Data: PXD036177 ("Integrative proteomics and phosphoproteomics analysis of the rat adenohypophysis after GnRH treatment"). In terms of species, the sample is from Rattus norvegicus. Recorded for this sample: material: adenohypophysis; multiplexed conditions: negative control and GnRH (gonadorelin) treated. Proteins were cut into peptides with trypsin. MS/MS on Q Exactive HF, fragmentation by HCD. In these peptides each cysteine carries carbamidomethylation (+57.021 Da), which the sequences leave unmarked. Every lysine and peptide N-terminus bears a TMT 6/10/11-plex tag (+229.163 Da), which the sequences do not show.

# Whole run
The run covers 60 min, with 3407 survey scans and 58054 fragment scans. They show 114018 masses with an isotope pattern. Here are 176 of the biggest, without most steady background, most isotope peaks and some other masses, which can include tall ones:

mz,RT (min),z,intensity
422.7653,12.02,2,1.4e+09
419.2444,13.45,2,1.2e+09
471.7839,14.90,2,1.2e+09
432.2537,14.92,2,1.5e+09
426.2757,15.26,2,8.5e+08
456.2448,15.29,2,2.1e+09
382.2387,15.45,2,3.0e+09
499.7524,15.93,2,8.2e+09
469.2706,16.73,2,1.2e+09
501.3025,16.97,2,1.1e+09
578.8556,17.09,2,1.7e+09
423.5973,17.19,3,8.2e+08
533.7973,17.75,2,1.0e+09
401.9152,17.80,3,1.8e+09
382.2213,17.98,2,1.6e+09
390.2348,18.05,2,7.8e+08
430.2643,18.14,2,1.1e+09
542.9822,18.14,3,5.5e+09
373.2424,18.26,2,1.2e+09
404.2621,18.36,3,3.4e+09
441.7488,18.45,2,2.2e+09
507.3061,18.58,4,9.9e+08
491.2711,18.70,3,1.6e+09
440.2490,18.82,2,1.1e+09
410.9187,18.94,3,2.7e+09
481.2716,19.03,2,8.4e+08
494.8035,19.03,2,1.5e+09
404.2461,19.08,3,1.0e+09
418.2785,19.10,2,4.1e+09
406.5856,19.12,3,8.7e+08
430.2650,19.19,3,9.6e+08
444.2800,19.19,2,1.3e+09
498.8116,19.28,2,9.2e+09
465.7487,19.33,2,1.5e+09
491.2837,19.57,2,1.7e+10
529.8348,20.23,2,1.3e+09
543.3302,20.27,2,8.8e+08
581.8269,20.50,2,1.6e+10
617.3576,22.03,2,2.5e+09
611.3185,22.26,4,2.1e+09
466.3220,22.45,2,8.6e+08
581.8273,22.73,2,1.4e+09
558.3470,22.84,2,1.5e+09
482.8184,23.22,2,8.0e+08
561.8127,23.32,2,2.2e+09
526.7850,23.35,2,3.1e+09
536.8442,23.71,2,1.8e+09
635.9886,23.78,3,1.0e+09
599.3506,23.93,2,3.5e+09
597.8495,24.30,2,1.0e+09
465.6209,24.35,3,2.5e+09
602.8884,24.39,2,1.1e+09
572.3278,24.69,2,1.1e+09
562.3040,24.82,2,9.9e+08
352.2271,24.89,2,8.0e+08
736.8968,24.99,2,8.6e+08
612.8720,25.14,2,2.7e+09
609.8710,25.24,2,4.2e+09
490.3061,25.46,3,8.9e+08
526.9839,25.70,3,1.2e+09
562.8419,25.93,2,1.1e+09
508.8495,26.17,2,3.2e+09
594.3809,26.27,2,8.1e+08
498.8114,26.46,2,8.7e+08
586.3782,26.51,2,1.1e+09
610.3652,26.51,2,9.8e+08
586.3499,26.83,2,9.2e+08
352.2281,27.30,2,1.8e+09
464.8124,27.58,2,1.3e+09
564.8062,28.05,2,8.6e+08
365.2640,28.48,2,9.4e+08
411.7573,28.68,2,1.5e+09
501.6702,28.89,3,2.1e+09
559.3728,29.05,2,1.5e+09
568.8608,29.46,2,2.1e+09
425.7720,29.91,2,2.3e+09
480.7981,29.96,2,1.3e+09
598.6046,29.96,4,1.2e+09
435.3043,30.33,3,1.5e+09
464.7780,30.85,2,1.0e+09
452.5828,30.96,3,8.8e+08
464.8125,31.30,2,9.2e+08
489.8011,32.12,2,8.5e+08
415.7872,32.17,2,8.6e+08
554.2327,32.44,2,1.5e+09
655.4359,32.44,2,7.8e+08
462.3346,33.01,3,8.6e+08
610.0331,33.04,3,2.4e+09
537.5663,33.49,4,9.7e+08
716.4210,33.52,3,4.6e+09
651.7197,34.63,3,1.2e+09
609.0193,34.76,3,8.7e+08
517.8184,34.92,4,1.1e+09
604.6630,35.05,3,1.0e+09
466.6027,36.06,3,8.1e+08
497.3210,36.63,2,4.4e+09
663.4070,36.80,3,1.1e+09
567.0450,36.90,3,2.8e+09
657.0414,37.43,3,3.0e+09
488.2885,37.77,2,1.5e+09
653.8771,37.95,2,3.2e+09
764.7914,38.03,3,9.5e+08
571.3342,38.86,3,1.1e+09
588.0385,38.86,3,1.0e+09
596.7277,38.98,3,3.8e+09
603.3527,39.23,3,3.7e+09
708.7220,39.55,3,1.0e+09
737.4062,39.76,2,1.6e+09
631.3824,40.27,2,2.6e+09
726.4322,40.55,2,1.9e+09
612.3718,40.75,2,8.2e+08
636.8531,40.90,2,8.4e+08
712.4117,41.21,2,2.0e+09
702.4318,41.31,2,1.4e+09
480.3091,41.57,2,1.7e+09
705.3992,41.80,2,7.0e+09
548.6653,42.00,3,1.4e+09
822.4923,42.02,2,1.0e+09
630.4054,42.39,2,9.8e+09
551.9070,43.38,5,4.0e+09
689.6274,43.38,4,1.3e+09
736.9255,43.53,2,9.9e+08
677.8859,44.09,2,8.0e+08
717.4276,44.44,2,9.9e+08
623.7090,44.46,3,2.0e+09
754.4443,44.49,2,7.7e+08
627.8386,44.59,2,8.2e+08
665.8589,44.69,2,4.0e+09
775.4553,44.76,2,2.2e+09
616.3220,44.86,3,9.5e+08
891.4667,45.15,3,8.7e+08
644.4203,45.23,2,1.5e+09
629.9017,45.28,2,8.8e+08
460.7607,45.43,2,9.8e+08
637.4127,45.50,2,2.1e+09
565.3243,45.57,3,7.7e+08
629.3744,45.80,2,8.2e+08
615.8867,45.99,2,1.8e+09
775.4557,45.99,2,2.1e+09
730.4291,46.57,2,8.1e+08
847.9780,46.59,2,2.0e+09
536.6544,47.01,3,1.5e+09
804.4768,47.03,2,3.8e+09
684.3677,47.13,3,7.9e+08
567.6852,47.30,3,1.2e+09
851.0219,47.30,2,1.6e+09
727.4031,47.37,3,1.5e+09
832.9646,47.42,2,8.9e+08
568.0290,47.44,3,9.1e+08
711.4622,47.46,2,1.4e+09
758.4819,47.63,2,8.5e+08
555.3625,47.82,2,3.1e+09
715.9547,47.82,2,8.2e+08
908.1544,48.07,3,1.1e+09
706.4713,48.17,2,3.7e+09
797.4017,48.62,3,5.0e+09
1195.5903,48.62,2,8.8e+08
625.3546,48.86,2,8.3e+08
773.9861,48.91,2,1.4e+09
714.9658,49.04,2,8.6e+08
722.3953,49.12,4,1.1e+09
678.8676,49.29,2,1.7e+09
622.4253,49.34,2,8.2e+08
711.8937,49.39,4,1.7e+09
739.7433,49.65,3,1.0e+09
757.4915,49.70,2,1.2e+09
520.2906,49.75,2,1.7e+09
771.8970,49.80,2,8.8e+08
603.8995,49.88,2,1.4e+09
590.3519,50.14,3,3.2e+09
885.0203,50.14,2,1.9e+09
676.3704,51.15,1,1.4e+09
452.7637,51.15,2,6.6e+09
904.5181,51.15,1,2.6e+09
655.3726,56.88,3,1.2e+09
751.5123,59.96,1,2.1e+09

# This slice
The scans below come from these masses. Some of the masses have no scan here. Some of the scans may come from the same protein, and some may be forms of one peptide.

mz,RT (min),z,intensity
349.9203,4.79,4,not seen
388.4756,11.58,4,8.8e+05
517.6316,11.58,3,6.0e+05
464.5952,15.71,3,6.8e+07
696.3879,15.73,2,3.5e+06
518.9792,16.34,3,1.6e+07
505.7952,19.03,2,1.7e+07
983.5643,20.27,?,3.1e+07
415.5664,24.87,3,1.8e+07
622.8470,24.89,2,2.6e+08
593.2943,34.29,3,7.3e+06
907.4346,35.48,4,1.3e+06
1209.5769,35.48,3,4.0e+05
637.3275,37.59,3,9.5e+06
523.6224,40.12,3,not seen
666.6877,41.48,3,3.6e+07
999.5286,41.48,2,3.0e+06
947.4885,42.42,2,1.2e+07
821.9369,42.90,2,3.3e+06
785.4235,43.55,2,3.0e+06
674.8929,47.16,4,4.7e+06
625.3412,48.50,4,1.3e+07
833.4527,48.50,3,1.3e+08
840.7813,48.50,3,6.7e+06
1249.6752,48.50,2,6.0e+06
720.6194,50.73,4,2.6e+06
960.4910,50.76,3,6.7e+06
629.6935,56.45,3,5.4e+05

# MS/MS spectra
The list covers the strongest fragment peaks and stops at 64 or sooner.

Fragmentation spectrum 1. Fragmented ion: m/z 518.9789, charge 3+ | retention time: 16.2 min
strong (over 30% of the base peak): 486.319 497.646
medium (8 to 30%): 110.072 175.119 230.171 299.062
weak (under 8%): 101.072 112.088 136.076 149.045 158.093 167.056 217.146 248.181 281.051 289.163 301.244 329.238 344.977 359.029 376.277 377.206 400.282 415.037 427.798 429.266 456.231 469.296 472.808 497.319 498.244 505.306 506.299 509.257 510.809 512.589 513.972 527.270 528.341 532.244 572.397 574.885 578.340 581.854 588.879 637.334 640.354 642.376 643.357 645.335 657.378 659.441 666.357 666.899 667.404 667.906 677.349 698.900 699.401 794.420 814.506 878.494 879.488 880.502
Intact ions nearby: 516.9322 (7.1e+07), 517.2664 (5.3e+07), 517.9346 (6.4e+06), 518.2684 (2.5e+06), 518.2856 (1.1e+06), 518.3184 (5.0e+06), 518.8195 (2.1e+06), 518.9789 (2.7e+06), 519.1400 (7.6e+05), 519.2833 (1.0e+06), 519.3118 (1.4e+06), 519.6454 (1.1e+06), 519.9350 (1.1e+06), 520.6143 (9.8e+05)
Putative peptide: VAPKPPQM[Oxidation]GR
P(correct): 0.90
Annotated peaks:
101.07  imm Q
112.09  imm R-NH3
158.09  y1-NH3
175.12  y1
230.17  tag ion
301.24  a1
329.24  b1
400.28  b2
427.80  b4 2+
497.65  p-CH4SO 3+
588.88  b7 2+

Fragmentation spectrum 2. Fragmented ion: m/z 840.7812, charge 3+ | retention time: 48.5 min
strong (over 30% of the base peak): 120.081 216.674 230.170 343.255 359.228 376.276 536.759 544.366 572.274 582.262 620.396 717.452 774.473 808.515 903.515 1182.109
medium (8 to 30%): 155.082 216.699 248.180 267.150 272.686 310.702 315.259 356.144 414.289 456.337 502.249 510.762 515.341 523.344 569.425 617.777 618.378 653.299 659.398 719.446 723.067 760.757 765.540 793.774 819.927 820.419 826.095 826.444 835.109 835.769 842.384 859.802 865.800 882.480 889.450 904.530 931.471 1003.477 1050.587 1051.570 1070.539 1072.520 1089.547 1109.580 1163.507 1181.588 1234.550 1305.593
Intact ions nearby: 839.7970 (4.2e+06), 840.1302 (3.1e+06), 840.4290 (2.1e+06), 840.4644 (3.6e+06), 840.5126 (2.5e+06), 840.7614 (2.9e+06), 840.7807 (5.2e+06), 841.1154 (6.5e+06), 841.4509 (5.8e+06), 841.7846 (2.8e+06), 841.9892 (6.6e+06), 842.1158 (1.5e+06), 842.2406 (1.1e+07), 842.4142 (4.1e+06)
Putative peptide: unassigned

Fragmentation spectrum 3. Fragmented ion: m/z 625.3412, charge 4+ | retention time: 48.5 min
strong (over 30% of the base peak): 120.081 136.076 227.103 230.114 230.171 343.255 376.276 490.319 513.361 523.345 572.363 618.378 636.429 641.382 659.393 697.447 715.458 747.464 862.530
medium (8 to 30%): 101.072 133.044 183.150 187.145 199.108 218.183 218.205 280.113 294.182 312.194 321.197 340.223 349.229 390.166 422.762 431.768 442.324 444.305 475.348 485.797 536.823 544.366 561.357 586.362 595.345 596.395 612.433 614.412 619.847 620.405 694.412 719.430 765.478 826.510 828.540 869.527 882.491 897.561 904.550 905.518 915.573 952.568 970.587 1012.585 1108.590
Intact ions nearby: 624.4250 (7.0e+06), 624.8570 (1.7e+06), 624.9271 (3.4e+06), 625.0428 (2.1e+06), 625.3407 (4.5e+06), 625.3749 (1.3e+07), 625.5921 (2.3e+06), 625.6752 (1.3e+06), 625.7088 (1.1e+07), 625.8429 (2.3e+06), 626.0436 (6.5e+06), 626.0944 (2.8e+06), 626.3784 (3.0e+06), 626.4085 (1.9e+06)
Putative peptide: ITQSPLTICFPEYTGANK
P(correct): 0.99
Annotated peaks:
101.07  imm Q
120.08  imm F
133.04  imm C(cam)
136.08  imm Y
199.11  int(PE-CO)
227.10  int(PE)
230.11  int(TQ)
230.17  tag ion
294.18  int(PLT-H2O)
312.19  int(PLT)
343.26  b1
376.28  y1
390.17  int(PEY)
444.31  b2
490.32  y2
544.37  a3
561.36  y3
572.36  b3
618.38  y4
641.38  b4-H2O
659.39  b4
719.43  y5
869.53  b6
882.49  y6
952.57  b7-H2O
970.59  b7
1108.59  y8

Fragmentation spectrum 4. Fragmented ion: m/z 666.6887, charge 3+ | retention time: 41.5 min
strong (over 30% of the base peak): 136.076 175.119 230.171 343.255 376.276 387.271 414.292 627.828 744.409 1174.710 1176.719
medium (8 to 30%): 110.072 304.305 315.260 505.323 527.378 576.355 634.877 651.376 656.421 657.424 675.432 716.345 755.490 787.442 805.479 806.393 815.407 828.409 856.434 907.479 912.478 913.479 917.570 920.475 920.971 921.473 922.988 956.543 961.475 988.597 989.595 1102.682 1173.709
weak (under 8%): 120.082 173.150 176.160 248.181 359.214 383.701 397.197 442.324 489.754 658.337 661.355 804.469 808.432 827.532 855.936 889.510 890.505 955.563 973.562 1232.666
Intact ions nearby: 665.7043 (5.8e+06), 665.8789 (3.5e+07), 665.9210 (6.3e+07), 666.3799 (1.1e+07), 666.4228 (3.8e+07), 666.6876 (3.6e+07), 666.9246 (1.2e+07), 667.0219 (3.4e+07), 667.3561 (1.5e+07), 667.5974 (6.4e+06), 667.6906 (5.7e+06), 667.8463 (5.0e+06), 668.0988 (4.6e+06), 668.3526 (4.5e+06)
Putative peptide: IAQSDYIPTQQDVLR, carrying a sodium ion in place of a proton (+21.982 Da) at an undetermined site
P(correct): 0.90
Annotated peaks:
136.08  imm Y
175.12  y1
230.17  tag ion
315.26  a1
343.26  b1
387.27  y3
414.29  b2
489.75  y8 2+
627.83  y10 2+
744.41  b5
828.41  y14 2+
907.48  b6
961.48  y8-NH3

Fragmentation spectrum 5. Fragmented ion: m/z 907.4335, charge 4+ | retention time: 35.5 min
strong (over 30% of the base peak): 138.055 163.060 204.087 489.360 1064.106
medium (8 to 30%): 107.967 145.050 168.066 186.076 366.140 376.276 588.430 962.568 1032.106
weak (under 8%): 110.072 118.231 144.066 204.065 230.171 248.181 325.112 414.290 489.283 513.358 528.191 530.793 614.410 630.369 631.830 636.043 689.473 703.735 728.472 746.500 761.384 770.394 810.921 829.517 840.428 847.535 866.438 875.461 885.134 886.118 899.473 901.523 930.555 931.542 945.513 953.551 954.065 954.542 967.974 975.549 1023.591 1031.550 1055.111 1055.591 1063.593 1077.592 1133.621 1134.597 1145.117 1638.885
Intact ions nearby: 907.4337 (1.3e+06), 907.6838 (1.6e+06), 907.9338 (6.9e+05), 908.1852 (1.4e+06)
Putative peptide: LAVTN[Glycan:HexNAc2Hex8]TTM[Oxidation]TGTVLK
P(correct): 0.90
Annotated peaks:
138.06  oxonium HexNAc fragment
144.07  oxonium HexNAc fragment
168.07  oxonium HexNAc-2H2O
186.08  oxonium HexNAc-H2O
204.09  oxonium HexNAc
230.17  tag ion
366.14  oxonium HexHexNAc
376.28  y1
414.29  b2
489.28  y7-NH3 2+
489.36  y2
513.36  b3
528.19  oxonium Hex2HexNAc
588.43  y3
614.41  b4
689.47  y4
728.47  y5-H2O
746.50  y5
847.54  y6
930.56  b7
962.57  Y0 2+
1064.11  Y1 2+
1077.59  b8

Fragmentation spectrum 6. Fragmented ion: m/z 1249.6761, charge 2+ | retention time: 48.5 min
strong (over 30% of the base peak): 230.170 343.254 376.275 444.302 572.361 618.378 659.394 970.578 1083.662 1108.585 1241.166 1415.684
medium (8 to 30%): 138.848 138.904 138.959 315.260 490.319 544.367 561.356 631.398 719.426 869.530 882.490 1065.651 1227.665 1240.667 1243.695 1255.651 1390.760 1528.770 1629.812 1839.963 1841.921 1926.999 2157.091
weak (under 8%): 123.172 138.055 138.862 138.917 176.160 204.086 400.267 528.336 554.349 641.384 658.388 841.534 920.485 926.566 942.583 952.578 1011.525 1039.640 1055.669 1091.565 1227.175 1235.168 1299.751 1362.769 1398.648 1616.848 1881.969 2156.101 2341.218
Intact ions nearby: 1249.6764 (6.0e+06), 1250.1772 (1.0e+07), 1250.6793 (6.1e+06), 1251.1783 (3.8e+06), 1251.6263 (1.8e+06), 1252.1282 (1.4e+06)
Same neutral mass as scan 3, in a different charge state and at about the same time. Shared peaks include scan 3's b7, y1, y2, y3, y4, y5, y6 and y8.
Putative peptide: ITQSPLTICFPEYTGANK
P(correct): 0.99
Annotated peaks:
230.17  tag ion
315.26  a1
343.25  b1
376.28  y1
444.30  b2
490.32  y2
544.37  a3
554.35  b3-H2O
561.36  y3
572.36  b3
618.38  y4
631.40  a4
641.38  b4-H2O
659.39  b4
719.43  y5
841.53  a6
869.53  b6
882.49  y6
920.49  y14 2+
942.58  a7
970.58  b7
1011.53  y7
1055.67  a8
1065.65  b8-H2O
1083.66  b8
1091.57  y8-NH3
1108.59  y8
1240.67  p-H2O 2+
1241.17  p-NH3 2+
1243.70  b9
1255.65  y9
1362.77  a10
1390.76  b10
1398.65  y10-NH3
1415.68  y10
1528.77  y11
1616.85  b12
1629.81  y12
1839.96  y14
1927.00  y15
2156.10  y17
2157.09  y17 iso1

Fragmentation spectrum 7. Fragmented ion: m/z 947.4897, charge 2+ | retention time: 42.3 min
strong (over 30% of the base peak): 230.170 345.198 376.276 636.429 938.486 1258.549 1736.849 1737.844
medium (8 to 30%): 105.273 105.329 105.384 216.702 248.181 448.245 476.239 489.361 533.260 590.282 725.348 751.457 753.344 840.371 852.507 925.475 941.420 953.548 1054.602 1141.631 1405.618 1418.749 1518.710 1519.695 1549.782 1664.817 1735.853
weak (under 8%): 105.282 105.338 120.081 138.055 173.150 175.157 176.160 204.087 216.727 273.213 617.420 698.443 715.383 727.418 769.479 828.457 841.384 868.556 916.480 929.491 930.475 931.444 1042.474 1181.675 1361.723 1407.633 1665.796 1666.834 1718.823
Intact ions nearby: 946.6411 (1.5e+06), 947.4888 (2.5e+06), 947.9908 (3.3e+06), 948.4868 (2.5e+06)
Putative peptide: DMGGYSTTTDFIK
P(correct): 0.99
Annotated peaks:
120.08  imm F
230.17  tag ion
345.20  b1
376.28  y1
448.25  a2
476.24  b2
489.36  y2
533.26  b3
590.28  b4
636.43  y3
725.35  a5
751.46  y4
753.34  b5
840.37  b6
852.51  y5
938.49  p-H2O 2+
941.42  b7
953.55  y6
1042.47  b8
1054.60  y7
1141.63  y8
1258.55  b10
1361.72  y10
1405.62  b11
1418.75  y11
1518.71  b12
1549.78  y12

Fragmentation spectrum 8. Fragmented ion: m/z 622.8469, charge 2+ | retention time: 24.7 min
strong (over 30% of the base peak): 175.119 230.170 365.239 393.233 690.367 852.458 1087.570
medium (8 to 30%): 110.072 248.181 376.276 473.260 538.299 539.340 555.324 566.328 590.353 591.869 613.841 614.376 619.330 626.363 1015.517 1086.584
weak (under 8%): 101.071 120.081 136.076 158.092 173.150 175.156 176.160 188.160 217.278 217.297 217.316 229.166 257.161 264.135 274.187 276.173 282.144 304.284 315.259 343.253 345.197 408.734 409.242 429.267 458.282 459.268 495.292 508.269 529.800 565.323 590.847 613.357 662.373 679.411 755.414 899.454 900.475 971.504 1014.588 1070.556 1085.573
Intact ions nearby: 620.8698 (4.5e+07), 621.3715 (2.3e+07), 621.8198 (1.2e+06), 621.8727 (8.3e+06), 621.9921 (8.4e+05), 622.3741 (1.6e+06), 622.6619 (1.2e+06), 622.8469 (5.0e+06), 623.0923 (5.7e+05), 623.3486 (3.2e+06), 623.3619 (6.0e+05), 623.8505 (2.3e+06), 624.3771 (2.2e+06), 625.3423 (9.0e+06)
Putative peptide: YPEAPPSVR
P(correct): 0.99
Annotated peaks:
136.08  imm Y
158.09  y1-NH3
175.12  y1
230.17  tag ion
257.16  y2-NH3
264.14  int(PPS-H2O)
274.19  y2
282.14  int(PPS)
365.24  a1
393.23  b1
538.30  y5-NH3
555.32  y5
613.84  p-H2O 2+
619.33  b3
626.36  y6
662.37  a4
690.37  b4
852.46  y8
971.50  b7

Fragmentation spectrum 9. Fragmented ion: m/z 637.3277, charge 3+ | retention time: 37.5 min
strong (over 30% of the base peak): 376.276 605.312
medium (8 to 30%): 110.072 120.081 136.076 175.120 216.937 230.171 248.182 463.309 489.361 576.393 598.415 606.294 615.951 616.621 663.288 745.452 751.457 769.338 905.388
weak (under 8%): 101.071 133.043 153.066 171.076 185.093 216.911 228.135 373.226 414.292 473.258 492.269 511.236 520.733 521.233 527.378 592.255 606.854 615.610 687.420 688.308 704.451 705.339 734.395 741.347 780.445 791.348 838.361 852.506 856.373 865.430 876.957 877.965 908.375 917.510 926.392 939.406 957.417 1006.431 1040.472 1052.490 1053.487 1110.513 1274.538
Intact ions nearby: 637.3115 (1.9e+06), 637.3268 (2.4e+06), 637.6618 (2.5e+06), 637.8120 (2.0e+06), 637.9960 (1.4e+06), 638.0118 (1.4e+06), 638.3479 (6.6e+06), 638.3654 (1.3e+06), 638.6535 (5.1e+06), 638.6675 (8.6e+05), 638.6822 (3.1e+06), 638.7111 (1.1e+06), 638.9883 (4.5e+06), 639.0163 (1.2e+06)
Compared with scan 7, this peptide measures about 16.00 Da heavier. Recurring here: scan 7's y1, y2, y4 and y5. Shifted by that mass: that scan's b5 to 769.34, b6 to 856.37, b7 to 957.42, b10 to 1274.54.
Putative peptide: DM[Oxidation]GGYSTTTDFIK
P(correct): 0.99
Annotated peaks:
120.08  imm F
136.08  imm Y
230.17  tag ion
376.28  y1
489.36  y2
705.34  b5-CH4SO
741.35  a5
751.46  y4
769.34  b5
838.36  b6-H2O
852.51  y5
856.37  b6
939.41  b7-H2O
957.42  b7
1274.54  b10

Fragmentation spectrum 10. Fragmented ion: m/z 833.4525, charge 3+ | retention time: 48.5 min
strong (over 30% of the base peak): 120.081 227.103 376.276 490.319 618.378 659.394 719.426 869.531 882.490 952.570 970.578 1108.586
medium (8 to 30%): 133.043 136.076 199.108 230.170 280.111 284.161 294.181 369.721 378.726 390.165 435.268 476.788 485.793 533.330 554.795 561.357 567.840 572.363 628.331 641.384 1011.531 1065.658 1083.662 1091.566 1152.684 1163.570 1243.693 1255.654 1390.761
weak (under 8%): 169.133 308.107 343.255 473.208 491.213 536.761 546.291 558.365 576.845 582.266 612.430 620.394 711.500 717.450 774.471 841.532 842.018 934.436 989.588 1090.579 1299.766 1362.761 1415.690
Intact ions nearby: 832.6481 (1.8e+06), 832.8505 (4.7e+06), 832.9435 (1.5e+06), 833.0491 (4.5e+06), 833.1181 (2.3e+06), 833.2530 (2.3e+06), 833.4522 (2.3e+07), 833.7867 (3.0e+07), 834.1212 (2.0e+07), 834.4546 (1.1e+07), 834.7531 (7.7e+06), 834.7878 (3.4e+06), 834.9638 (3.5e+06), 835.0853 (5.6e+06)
Same neutral mass as scan 3, at another charge and at about the same time. Shared peaks include that scan's b7, y1, y2, y3, y4, y5, y6 and y8.
Putative peptide: ITQSPLTICFPEYTGANK
P(correct): 0.99
Annotated peaks:
120.08  imm F
133.04  imm C(cam)
136.08  imm Y
199.11  int(PE-CO)
227.10  int(PE)
230.17  tag ion
280.11  int(CF-CO)
308.11  int(CF)
343.26  b1
376.28  y1
390.17  int(PEY)
490.32  y2
491.21  int(PEYT)
554.80  y8 2+
561.36  y3
572.36  b3
618.38  y4
628.33  y9 2+
641.38  b4-H2O
659.39  b4
719.43  y5
841.53  a6
869.53  b6
882.49  y6
952.57  b7-H2O
970.58  b7
1011.53  y7
1065.66  b8-H2O
1083.66  b8
1090.58  y8-H2O
1091.57  y8-NH3
1108.59  y8
1243.69  b9
1255.65  y9
1362.76  a10
1390.76  b10
1415.69  y10

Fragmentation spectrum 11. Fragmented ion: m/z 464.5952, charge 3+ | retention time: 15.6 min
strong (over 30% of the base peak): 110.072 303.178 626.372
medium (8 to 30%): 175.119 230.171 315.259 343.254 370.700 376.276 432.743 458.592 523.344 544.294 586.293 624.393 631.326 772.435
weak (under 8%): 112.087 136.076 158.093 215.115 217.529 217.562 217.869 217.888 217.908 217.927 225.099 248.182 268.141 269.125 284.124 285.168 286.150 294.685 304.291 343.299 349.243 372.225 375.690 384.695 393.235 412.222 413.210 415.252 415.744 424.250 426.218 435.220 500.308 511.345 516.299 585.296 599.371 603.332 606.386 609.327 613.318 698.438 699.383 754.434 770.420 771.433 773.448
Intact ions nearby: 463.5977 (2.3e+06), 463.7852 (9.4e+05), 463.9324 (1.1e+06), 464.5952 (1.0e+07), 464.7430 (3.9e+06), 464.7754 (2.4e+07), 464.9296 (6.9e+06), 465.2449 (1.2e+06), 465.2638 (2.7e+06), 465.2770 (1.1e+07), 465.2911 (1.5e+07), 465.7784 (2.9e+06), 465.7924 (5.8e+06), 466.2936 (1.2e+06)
Putative peptide: GGAESHTFK
P(correct): 0.99
Annotated peaks:
110.07  imm H
230.17  tag ion
372.23  y4-H2O 2+
375.69  b6-H2O 2+
376.28  y1
384.70  b6 2+
415.25  b3
415.74  y5-H2O 2+
426.22  b7-H2O 2+
435.22  b7 2+
458.59  p-H2O 3+
516.30  a4
523.34  y2
544.29  b4
603.33  a5
606.39  y3-H2O
613.32  b5-H2O
624.39  y3
631.33  b5

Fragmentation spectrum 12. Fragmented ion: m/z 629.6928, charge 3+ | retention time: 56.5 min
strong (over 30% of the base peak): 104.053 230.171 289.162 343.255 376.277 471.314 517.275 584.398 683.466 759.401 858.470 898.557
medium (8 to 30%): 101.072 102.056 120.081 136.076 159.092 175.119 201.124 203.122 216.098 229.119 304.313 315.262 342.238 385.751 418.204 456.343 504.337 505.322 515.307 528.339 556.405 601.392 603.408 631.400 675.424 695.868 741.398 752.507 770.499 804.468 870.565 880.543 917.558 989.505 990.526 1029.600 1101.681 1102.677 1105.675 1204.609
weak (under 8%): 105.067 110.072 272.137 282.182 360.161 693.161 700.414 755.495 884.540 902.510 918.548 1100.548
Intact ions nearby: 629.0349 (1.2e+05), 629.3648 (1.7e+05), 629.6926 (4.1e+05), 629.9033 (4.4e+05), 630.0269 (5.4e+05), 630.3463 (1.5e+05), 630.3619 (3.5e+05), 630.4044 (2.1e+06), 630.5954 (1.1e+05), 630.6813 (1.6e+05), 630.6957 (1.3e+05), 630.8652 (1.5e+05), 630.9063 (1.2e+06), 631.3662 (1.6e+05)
Putative peptide: IQIVSQMVELVENR
P(correct): 0.99
Annotated peaks:
101.07  imm Q
102.06  imm E
104.05  imm M
175.12  y1
201.12  int(VE-CO)
216.10  int(SQ)
229.12  int(VE)
230.17  tag ion
272.14  y2-NH3
289.16  y2
315.26  a1
343.26  b1
360.16  int(MVE)
418.20  y3
471.31  b2
517.28  y4
556.41  a3
584.40  b3
683.47  b4
759.40  y6
770.50  b5
858.47  y7
870.57  a6
880.54  b6-H2O
898.56  b6
989.51  y8
1029.60  b7
1100.55  y9-NH3
1204.61  y10

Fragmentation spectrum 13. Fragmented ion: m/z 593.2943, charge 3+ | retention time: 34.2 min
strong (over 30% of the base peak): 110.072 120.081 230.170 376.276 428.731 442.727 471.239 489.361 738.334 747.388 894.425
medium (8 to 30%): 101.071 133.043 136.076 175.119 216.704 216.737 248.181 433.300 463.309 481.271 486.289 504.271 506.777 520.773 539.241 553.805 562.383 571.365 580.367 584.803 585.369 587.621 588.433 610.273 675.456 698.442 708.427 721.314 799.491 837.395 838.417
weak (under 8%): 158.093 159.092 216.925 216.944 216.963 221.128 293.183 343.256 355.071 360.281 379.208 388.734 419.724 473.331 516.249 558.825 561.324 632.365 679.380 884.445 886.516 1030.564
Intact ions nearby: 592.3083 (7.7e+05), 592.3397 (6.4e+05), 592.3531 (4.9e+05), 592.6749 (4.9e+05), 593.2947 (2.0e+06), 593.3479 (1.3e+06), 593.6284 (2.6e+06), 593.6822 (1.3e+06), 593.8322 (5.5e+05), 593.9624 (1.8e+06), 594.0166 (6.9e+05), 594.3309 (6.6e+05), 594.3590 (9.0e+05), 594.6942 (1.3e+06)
Putative peptide: LW[Dioxidation]ADHGVQACFGR
P(correct): 0.90
Annotated peaks:
101.07  imm Q
110.07  imm H
120.08  imm F
133.04  imm C(cam)
158.09  y1-NH3
159.09  imm W
175.12  y1
230.17  tag ion
343.26  b1
379.21  y3
442.73  b5 2+
471.24  b6 2+
516.25  y9 2+
520.77  b7 2+
539.24  y4
561.32  b2
584.80  b8 2+
587.62  p-NH3 3+
610.27  y5
632.37  b3
721.31  y6-NH3
738.33  y6
747.39  b4
837.40  y7
884.45  b5
894.43  y8

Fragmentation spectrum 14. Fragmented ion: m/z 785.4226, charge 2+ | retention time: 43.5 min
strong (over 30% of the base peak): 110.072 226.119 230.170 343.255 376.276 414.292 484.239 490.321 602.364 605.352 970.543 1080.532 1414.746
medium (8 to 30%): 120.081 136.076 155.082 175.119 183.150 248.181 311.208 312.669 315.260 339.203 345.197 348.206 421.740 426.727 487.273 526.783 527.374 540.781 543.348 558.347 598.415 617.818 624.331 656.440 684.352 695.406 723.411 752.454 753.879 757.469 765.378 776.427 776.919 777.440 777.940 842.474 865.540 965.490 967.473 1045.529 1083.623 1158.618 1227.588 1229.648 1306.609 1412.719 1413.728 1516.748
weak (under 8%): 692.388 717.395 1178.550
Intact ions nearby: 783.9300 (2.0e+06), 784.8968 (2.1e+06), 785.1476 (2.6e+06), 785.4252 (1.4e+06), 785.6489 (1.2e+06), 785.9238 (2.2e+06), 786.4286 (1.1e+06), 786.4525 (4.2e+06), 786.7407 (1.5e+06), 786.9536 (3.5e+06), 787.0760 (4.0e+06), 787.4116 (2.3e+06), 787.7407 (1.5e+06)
Putative peptide: LFDSICN[Deamidated]NK
P(correct): 0.75
Alternatives: LFDSICNN[Deamidated]K (confidence 0.25)
Annotated peaks for the leading candidate:
120.08  imm F
230.17  tag ion
315.26  a1
343.26  b1
376.28  y1
490.32  b2
605.35  b3
692.39  b4
765.38  y4
776.43  p-H2O 2+
776.92  p-NH3 2+
965.49  b6
1080.53  b7
1227.59  y8

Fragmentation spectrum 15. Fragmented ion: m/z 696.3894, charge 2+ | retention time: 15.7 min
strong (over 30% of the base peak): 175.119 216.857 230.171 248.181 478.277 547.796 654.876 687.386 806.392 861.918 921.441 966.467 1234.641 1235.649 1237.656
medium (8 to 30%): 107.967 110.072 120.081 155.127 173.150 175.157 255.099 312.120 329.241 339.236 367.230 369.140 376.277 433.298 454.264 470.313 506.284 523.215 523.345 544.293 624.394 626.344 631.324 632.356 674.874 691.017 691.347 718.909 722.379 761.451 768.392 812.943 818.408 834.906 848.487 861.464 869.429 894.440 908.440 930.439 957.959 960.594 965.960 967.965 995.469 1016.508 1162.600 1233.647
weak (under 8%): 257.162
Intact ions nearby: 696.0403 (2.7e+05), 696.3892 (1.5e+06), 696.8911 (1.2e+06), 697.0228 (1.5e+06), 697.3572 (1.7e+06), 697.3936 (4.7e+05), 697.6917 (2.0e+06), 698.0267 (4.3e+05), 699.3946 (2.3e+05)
The same neutral mass as scan 11, at another charge and at about the same time. Recurring here: scan 11's b4, b5, y1, y2 and y3.
Putative peptide: GGAESHTFK
P(correct): 0.99
Annotated peaks:
110.07  imm H
120.08  imm F
230.17  tag ion
376.28  y1
523.35  y2
544.29  b4
624.39  y3
631.32  b5
687.39  p-H2O 2+
761.45  y4
768.39  b6
848.49  y5
869.43  b7
1016.51  b8

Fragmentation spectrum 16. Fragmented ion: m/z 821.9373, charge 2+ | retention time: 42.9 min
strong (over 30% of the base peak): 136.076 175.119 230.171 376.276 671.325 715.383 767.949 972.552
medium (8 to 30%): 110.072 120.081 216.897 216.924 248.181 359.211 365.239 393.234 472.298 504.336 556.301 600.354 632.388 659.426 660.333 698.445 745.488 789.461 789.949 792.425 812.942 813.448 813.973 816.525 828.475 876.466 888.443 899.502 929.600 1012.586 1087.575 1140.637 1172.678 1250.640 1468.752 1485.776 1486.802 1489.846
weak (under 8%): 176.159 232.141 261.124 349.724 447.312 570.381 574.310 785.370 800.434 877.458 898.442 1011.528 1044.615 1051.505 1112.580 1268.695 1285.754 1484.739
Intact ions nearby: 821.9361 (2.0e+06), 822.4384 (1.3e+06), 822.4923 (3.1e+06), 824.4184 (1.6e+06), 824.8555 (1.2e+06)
Putative peptide: YYN[Deamidated]NLLTIQDR
P(correct): 0.99
Annotated peaks:
136.08  imm Y
175.12  y1
230.17  tag ion
365.24  a1
393.23  b1
556.30  b2
671.33  b3
785.37  b4
812.94  p-H2O 2+
813.45  p-H2O 2+ iso1
898.44  b5
972.55  y8
1011.53  b6
1087.58  y9
1112.58  b7
1250.64  y10
1468.75  b10

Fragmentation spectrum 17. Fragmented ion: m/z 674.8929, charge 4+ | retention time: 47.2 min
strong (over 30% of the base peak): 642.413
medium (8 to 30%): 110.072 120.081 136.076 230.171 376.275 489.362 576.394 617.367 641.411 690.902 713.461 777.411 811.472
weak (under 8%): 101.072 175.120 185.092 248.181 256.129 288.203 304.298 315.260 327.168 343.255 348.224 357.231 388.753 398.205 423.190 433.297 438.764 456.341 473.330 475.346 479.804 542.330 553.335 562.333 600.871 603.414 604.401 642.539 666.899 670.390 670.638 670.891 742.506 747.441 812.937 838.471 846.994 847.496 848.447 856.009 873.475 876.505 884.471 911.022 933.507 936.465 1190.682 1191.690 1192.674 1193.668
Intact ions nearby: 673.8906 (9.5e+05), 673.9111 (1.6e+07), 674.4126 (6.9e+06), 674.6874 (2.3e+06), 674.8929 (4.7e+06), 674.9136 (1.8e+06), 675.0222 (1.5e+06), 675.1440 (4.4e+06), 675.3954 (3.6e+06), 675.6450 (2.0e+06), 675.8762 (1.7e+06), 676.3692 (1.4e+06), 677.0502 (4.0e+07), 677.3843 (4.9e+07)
Putative peptide: IKEEFQFLQAQYHSLK
P(correct): 0.99
Annotated peaks:
101.07  imm Q
110.07  imm H
120.08  imm F
136.08  imm Y
230.17  tag ion
315.26  a1
343.26  b1
348.22  y4-H2O 2+
357.23  y4 2+
376.28  y1
438.76  y5 2+
479.80  b4 2+
489.36  y2
553.34  b5 2+
576.39  y3
617.37  b6 2+
670.39  p-H2O 4+
670.64  p-NH3 4+
670.89  p-NH3 4+ iso1
690.90  b7 2+
713.46  y4
747.44  b8 2+
811.47  b9 2+
838.47  b10-NH3 2+
846.99  b10 2+
847.50  b10 2+ iso1
876.51  y5
911.02  b11 2+

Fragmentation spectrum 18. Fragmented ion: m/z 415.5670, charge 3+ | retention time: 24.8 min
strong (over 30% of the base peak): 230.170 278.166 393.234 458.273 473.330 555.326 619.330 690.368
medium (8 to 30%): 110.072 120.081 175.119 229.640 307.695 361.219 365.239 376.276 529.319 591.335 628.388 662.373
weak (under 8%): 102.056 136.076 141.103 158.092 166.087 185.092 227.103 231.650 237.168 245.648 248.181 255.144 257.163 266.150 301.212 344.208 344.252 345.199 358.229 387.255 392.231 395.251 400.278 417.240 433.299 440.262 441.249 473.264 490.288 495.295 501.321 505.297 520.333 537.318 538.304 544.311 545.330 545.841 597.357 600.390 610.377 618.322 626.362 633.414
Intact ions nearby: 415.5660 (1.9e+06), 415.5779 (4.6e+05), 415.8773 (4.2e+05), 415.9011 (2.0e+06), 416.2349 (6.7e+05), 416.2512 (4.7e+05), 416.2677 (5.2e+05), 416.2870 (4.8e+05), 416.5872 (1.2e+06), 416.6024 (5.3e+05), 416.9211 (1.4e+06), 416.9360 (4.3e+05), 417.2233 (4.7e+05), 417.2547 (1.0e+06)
The same neutral mass as scan 8, at another charge and at about the same time. The peaks in common include that scan's b1, b3, b4, y1, y5 and y6.
Putative peptide: YPEAPPSVR
P(correct): 0.99
Annotated peaks:
102.06  imm E
136.08  imm Y
158.09  y1-NH3
175.12  y1
185.09  int(PS)
227.10  int(PE)
229.64  y4 2+
230.17  tag ion
257.16  y2-NH3
266.15  int(APP)
278.17  y5 2+
361.22  y3
365.24  a1
393.23  b1
440.26  y4-H2O
441.25  y4-NH3
458.27  y4
490.29  b2
537.32  y5-H2O
538.30  y5-NH3
555.33  y5
591.34  a3
619.33  b3
626.36  y6
662.37  a4
690.37  b4

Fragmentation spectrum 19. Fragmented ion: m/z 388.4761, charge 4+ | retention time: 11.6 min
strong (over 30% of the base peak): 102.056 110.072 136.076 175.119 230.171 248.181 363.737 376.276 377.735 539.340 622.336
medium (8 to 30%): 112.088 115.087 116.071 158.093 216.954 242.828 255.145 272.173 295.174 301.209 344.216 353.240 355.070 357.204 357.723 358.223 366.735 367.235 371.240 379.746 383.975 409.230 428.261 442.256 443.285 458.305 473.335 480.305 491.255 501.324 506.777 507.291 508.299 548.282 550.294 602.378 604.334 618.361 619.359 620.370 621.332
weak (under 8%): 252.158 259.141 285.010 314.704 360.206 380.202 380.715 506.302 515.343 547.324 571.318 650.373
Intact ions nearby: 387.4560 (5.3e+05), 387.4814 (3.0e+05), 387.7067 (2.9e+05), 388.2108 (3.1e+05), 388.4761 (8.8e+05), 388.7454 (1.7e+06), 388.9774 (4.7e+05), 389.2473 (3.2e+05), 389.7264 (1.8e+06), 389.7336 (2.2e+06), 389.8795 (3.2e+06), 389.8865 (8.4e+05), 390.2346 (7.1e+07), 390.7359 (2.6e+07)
Putative peptide: NLLPDTEYK
P(correct): 0.95
Annotated peaks:
102.06  imm E
136.08  imm Y
230.17  tag ion
344.22  b1
376.28  y1
383.98  p-H2O 4+
491.26  y6 2+
539.34  y2
604.33  y8 2+
650.37  y3-H2O

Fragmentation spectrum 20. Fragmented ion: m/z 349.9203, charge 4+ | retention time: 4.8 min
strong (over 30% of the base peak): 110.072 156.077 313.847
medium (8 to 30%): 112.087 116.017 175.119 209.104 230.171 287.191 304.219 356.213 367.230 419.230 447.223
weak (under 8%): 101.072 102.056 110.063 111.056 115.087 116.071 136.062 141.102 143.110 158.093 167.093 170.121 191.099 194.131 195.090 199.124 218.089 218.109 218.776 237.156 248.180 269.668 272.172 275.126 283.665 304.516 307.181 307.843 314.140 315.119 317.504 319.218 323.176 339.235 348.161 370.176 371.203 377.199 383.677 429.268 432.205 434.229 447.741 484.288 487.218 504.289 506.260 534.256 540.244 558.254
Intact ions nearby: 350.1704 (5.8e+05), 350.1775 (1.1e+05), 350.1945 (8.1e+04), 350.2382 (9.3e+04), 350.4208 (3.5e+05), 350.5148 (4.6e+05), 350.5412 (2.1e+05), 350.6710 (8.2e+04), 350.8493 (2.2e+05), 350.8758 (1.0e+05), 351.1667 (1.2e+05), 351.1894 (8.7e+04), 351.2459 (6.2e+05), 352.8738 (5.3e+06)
Putative peptide: GCSPAHAHGHH
P(correct): 0.99
Annotated peaks:
110.07  imm H
156.08  y1
230.17  tag ion
275.13  y2-H2O
287.19  b1
348.16  y6 2+
383.68  y7 2+
419.23  a2
432.21  y8 2+
447.22  b2
487.22  y4
506.26  a3
534.26  b3
558.25  y5

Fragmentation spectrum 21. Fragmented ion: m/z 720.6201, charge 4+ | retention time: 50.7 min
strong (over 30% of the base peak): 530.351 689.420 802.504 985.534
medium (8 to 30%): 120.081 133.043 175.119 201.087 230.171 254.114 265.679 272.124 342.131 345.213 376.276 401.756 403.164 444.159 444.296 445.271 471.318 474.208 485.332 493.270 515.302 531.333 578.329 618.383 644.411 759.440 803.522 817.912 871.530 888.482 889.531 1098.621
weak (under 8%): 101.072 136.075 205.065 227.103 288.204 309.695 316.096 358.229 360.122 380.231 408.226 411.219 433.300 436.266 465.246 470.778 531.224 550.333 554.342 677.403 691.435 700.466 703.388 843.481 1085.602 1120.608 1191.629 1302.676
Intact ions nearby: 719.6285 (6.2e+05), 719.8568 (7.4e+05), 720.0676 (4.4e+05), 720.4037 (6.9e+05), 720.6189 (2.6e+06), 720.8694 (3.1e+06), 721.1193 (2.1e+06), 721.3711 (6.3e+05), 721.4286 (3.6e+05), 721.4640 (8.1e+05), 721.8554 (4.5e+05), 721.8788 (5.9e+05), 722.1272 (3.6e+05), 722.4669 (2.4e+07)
Putative peptide: QLFALSCAAEEQGM[Oxidation]LPEDLSGVIR
P(correct): 0.99
Annotated peaks:
101.07  imm Q
120.08  imm F
133.04  imm C(cam)
175.12  y1
201.09  int(AE)
205.07  int(GM[Oxidation])
227.10  int(PE)
230.17  tag ion
254.11  int(AAE-H2O)
272.12  int(AAE)
288.20  y2
342.13  int(PED)
358.23  b1
444.30  y4
471.32  b2
493.27  y9 2+
531.33  y5
618.38  b3
644.41  y6
689.42  b4
759.44  y7
802.50  b5
871.53  b6-H2O
888.48  y8
889.53  b6
985.53  y9
1098.62  y10
1120.61  b8
1191.63  b9
1302.68  y12

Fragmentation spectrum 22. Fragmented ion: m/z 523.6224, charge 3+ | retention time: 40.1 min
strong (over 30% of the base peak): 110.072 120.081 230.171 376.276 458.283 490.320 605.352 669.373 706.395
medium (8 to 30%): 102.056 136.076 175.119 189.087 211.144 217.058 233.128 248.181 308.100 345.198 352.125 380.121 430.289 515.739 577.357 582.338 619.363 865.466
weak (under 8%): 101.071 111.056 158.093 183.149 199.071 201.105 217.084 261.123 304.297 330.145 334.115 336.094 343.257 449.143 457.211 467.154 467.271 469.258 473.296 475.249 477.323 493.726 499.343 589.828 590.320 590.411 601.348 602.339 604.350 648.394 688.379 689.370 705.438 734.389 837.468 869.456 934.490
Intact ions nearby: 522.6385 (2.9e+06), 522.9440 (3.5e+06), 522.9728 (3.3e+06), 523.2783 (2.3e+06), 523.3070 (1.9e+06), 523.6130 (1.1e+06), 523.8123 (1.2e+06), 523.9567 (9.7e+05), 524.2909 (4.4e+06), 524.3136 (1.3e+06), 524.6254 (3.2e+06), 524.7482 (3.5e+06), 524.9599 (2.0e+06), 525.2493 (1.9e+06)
Putative peptide: LFDSICNNK
P(correct): 0.45
Alternatives: LDFADESANK isolated at M+1 (confidence 0.05); anything else (confidence 0.50)
Annotated peaks for the leading candidate:
120.08  imm F
230.17  tag ion
343.26  b1
376.28  y1
473.30  y2-NH3
490.32  b2
577.36  a3
604.35  y3
605.35  b3

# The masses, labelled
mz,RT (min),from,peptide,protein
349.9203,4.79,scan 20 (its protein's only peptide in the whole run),GCSPAHAHGHH,Atp5mpl (rests on one peptide)
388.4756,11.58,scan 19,NLLPDTEYK,Col14a1
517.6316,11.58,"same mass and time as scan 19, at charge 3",NLLPDTEYK,Col14a1
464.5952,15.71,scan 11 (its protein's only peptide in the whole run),GGAESHTFK,Crip1 (rests on one peptide)
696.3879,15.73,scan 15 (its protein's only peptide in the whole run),GGAESHTFK,Crip1 (rests on one peptide)
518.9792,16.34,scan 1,VAPKPPQM[Oxidation]GR,Stim1
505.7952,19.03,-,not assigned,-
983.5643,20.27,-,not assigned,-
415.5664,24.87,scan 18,YPEAPPSVR,Ube2v2
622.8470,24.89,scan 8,YPEAPPSVR,Ube2v2
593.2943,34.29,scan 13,LW[Dioxidation]ADHGVQACFGR,Gnai2
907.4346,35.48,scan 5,LAVTN[Glycan:HexNAc2Hex8]TTM[Oxidation]TGTVLK,Stim1
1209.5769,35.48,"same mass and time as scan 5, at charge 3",LAVTN[Glycan:HexNAc2Hex8]TTM[Oxidation]TGTVLK,Stim1
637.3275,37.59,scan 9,DM[Oxidation]GGYSTTTDFIK,Idh3B
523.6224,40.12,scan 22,LFDSICNNK (only a guess),"Gnai2 (or a close relative), if the peptide is right"
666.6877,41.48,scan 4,IAQSDYIPTQQDVLR with a sodium ion in place of a proton (+21.982 Da); the site is not settled,Gnai2
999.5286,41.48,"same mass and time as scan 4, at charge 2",IAQSDYIPTQQDVLR with a sodium ion in place of a proton (+21.982 Da) (unlocalised),Gnai2
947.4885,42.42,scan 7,DMGGYSTTTDFIK,Idh3B
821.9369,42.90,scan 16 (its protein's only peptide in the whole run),YYN[Deamidated]NLLTIQDR,St8sia3 (rests on one peptide)
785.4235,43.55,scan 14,LFDSICN[Deamidated]NK (site uncertain),Gnai2 (or a close relative)
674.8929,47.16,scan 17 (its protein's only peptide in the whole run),IKEEFQFLQAQYHSLK,Tle4 (rests on one peptide)
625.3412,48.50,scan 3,ITQSPLTICFPEYTGANK,Gnai2
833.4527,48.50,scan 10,ITQSPLTICFPEYTGANK,Gnai2
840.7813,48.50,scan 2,not assigned,-
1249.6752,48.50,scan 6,ITQSPLTICFPEYTGANK,Gnai2
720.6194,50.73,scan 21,QLFALSCAAEEQGM[Oxidation]LPEDLSGVIR,Gnai2
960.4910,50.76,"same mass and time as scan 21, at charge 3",QLFALSCAAEEQGM[Oxidation]LPEDLSGVIR,Gnai2
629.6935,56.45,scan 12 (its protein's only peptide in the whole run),IQIVSQMVELVENR,Ing1 (rests on one peptide)

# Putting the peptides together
- Scans 1 and 5: 2 peptides of Stromal interaction molecule 1 (Stim1, P84903). These scans cover residues 167-180 and 533-542 of its 685 residues.
- Scans 3, 4, 6, 10, 13, 14 and 21: 5 peptides of Guanine nucleotide-binding protein G(i) subunit alpha-2 (Gnai2, P04897). These scans cover residues 106-129, 131-143, 163-177, 250-258 and 279-296 of its 355 residues. 1 of the peptides could also come from a close relative. Scan 22 may belong here too.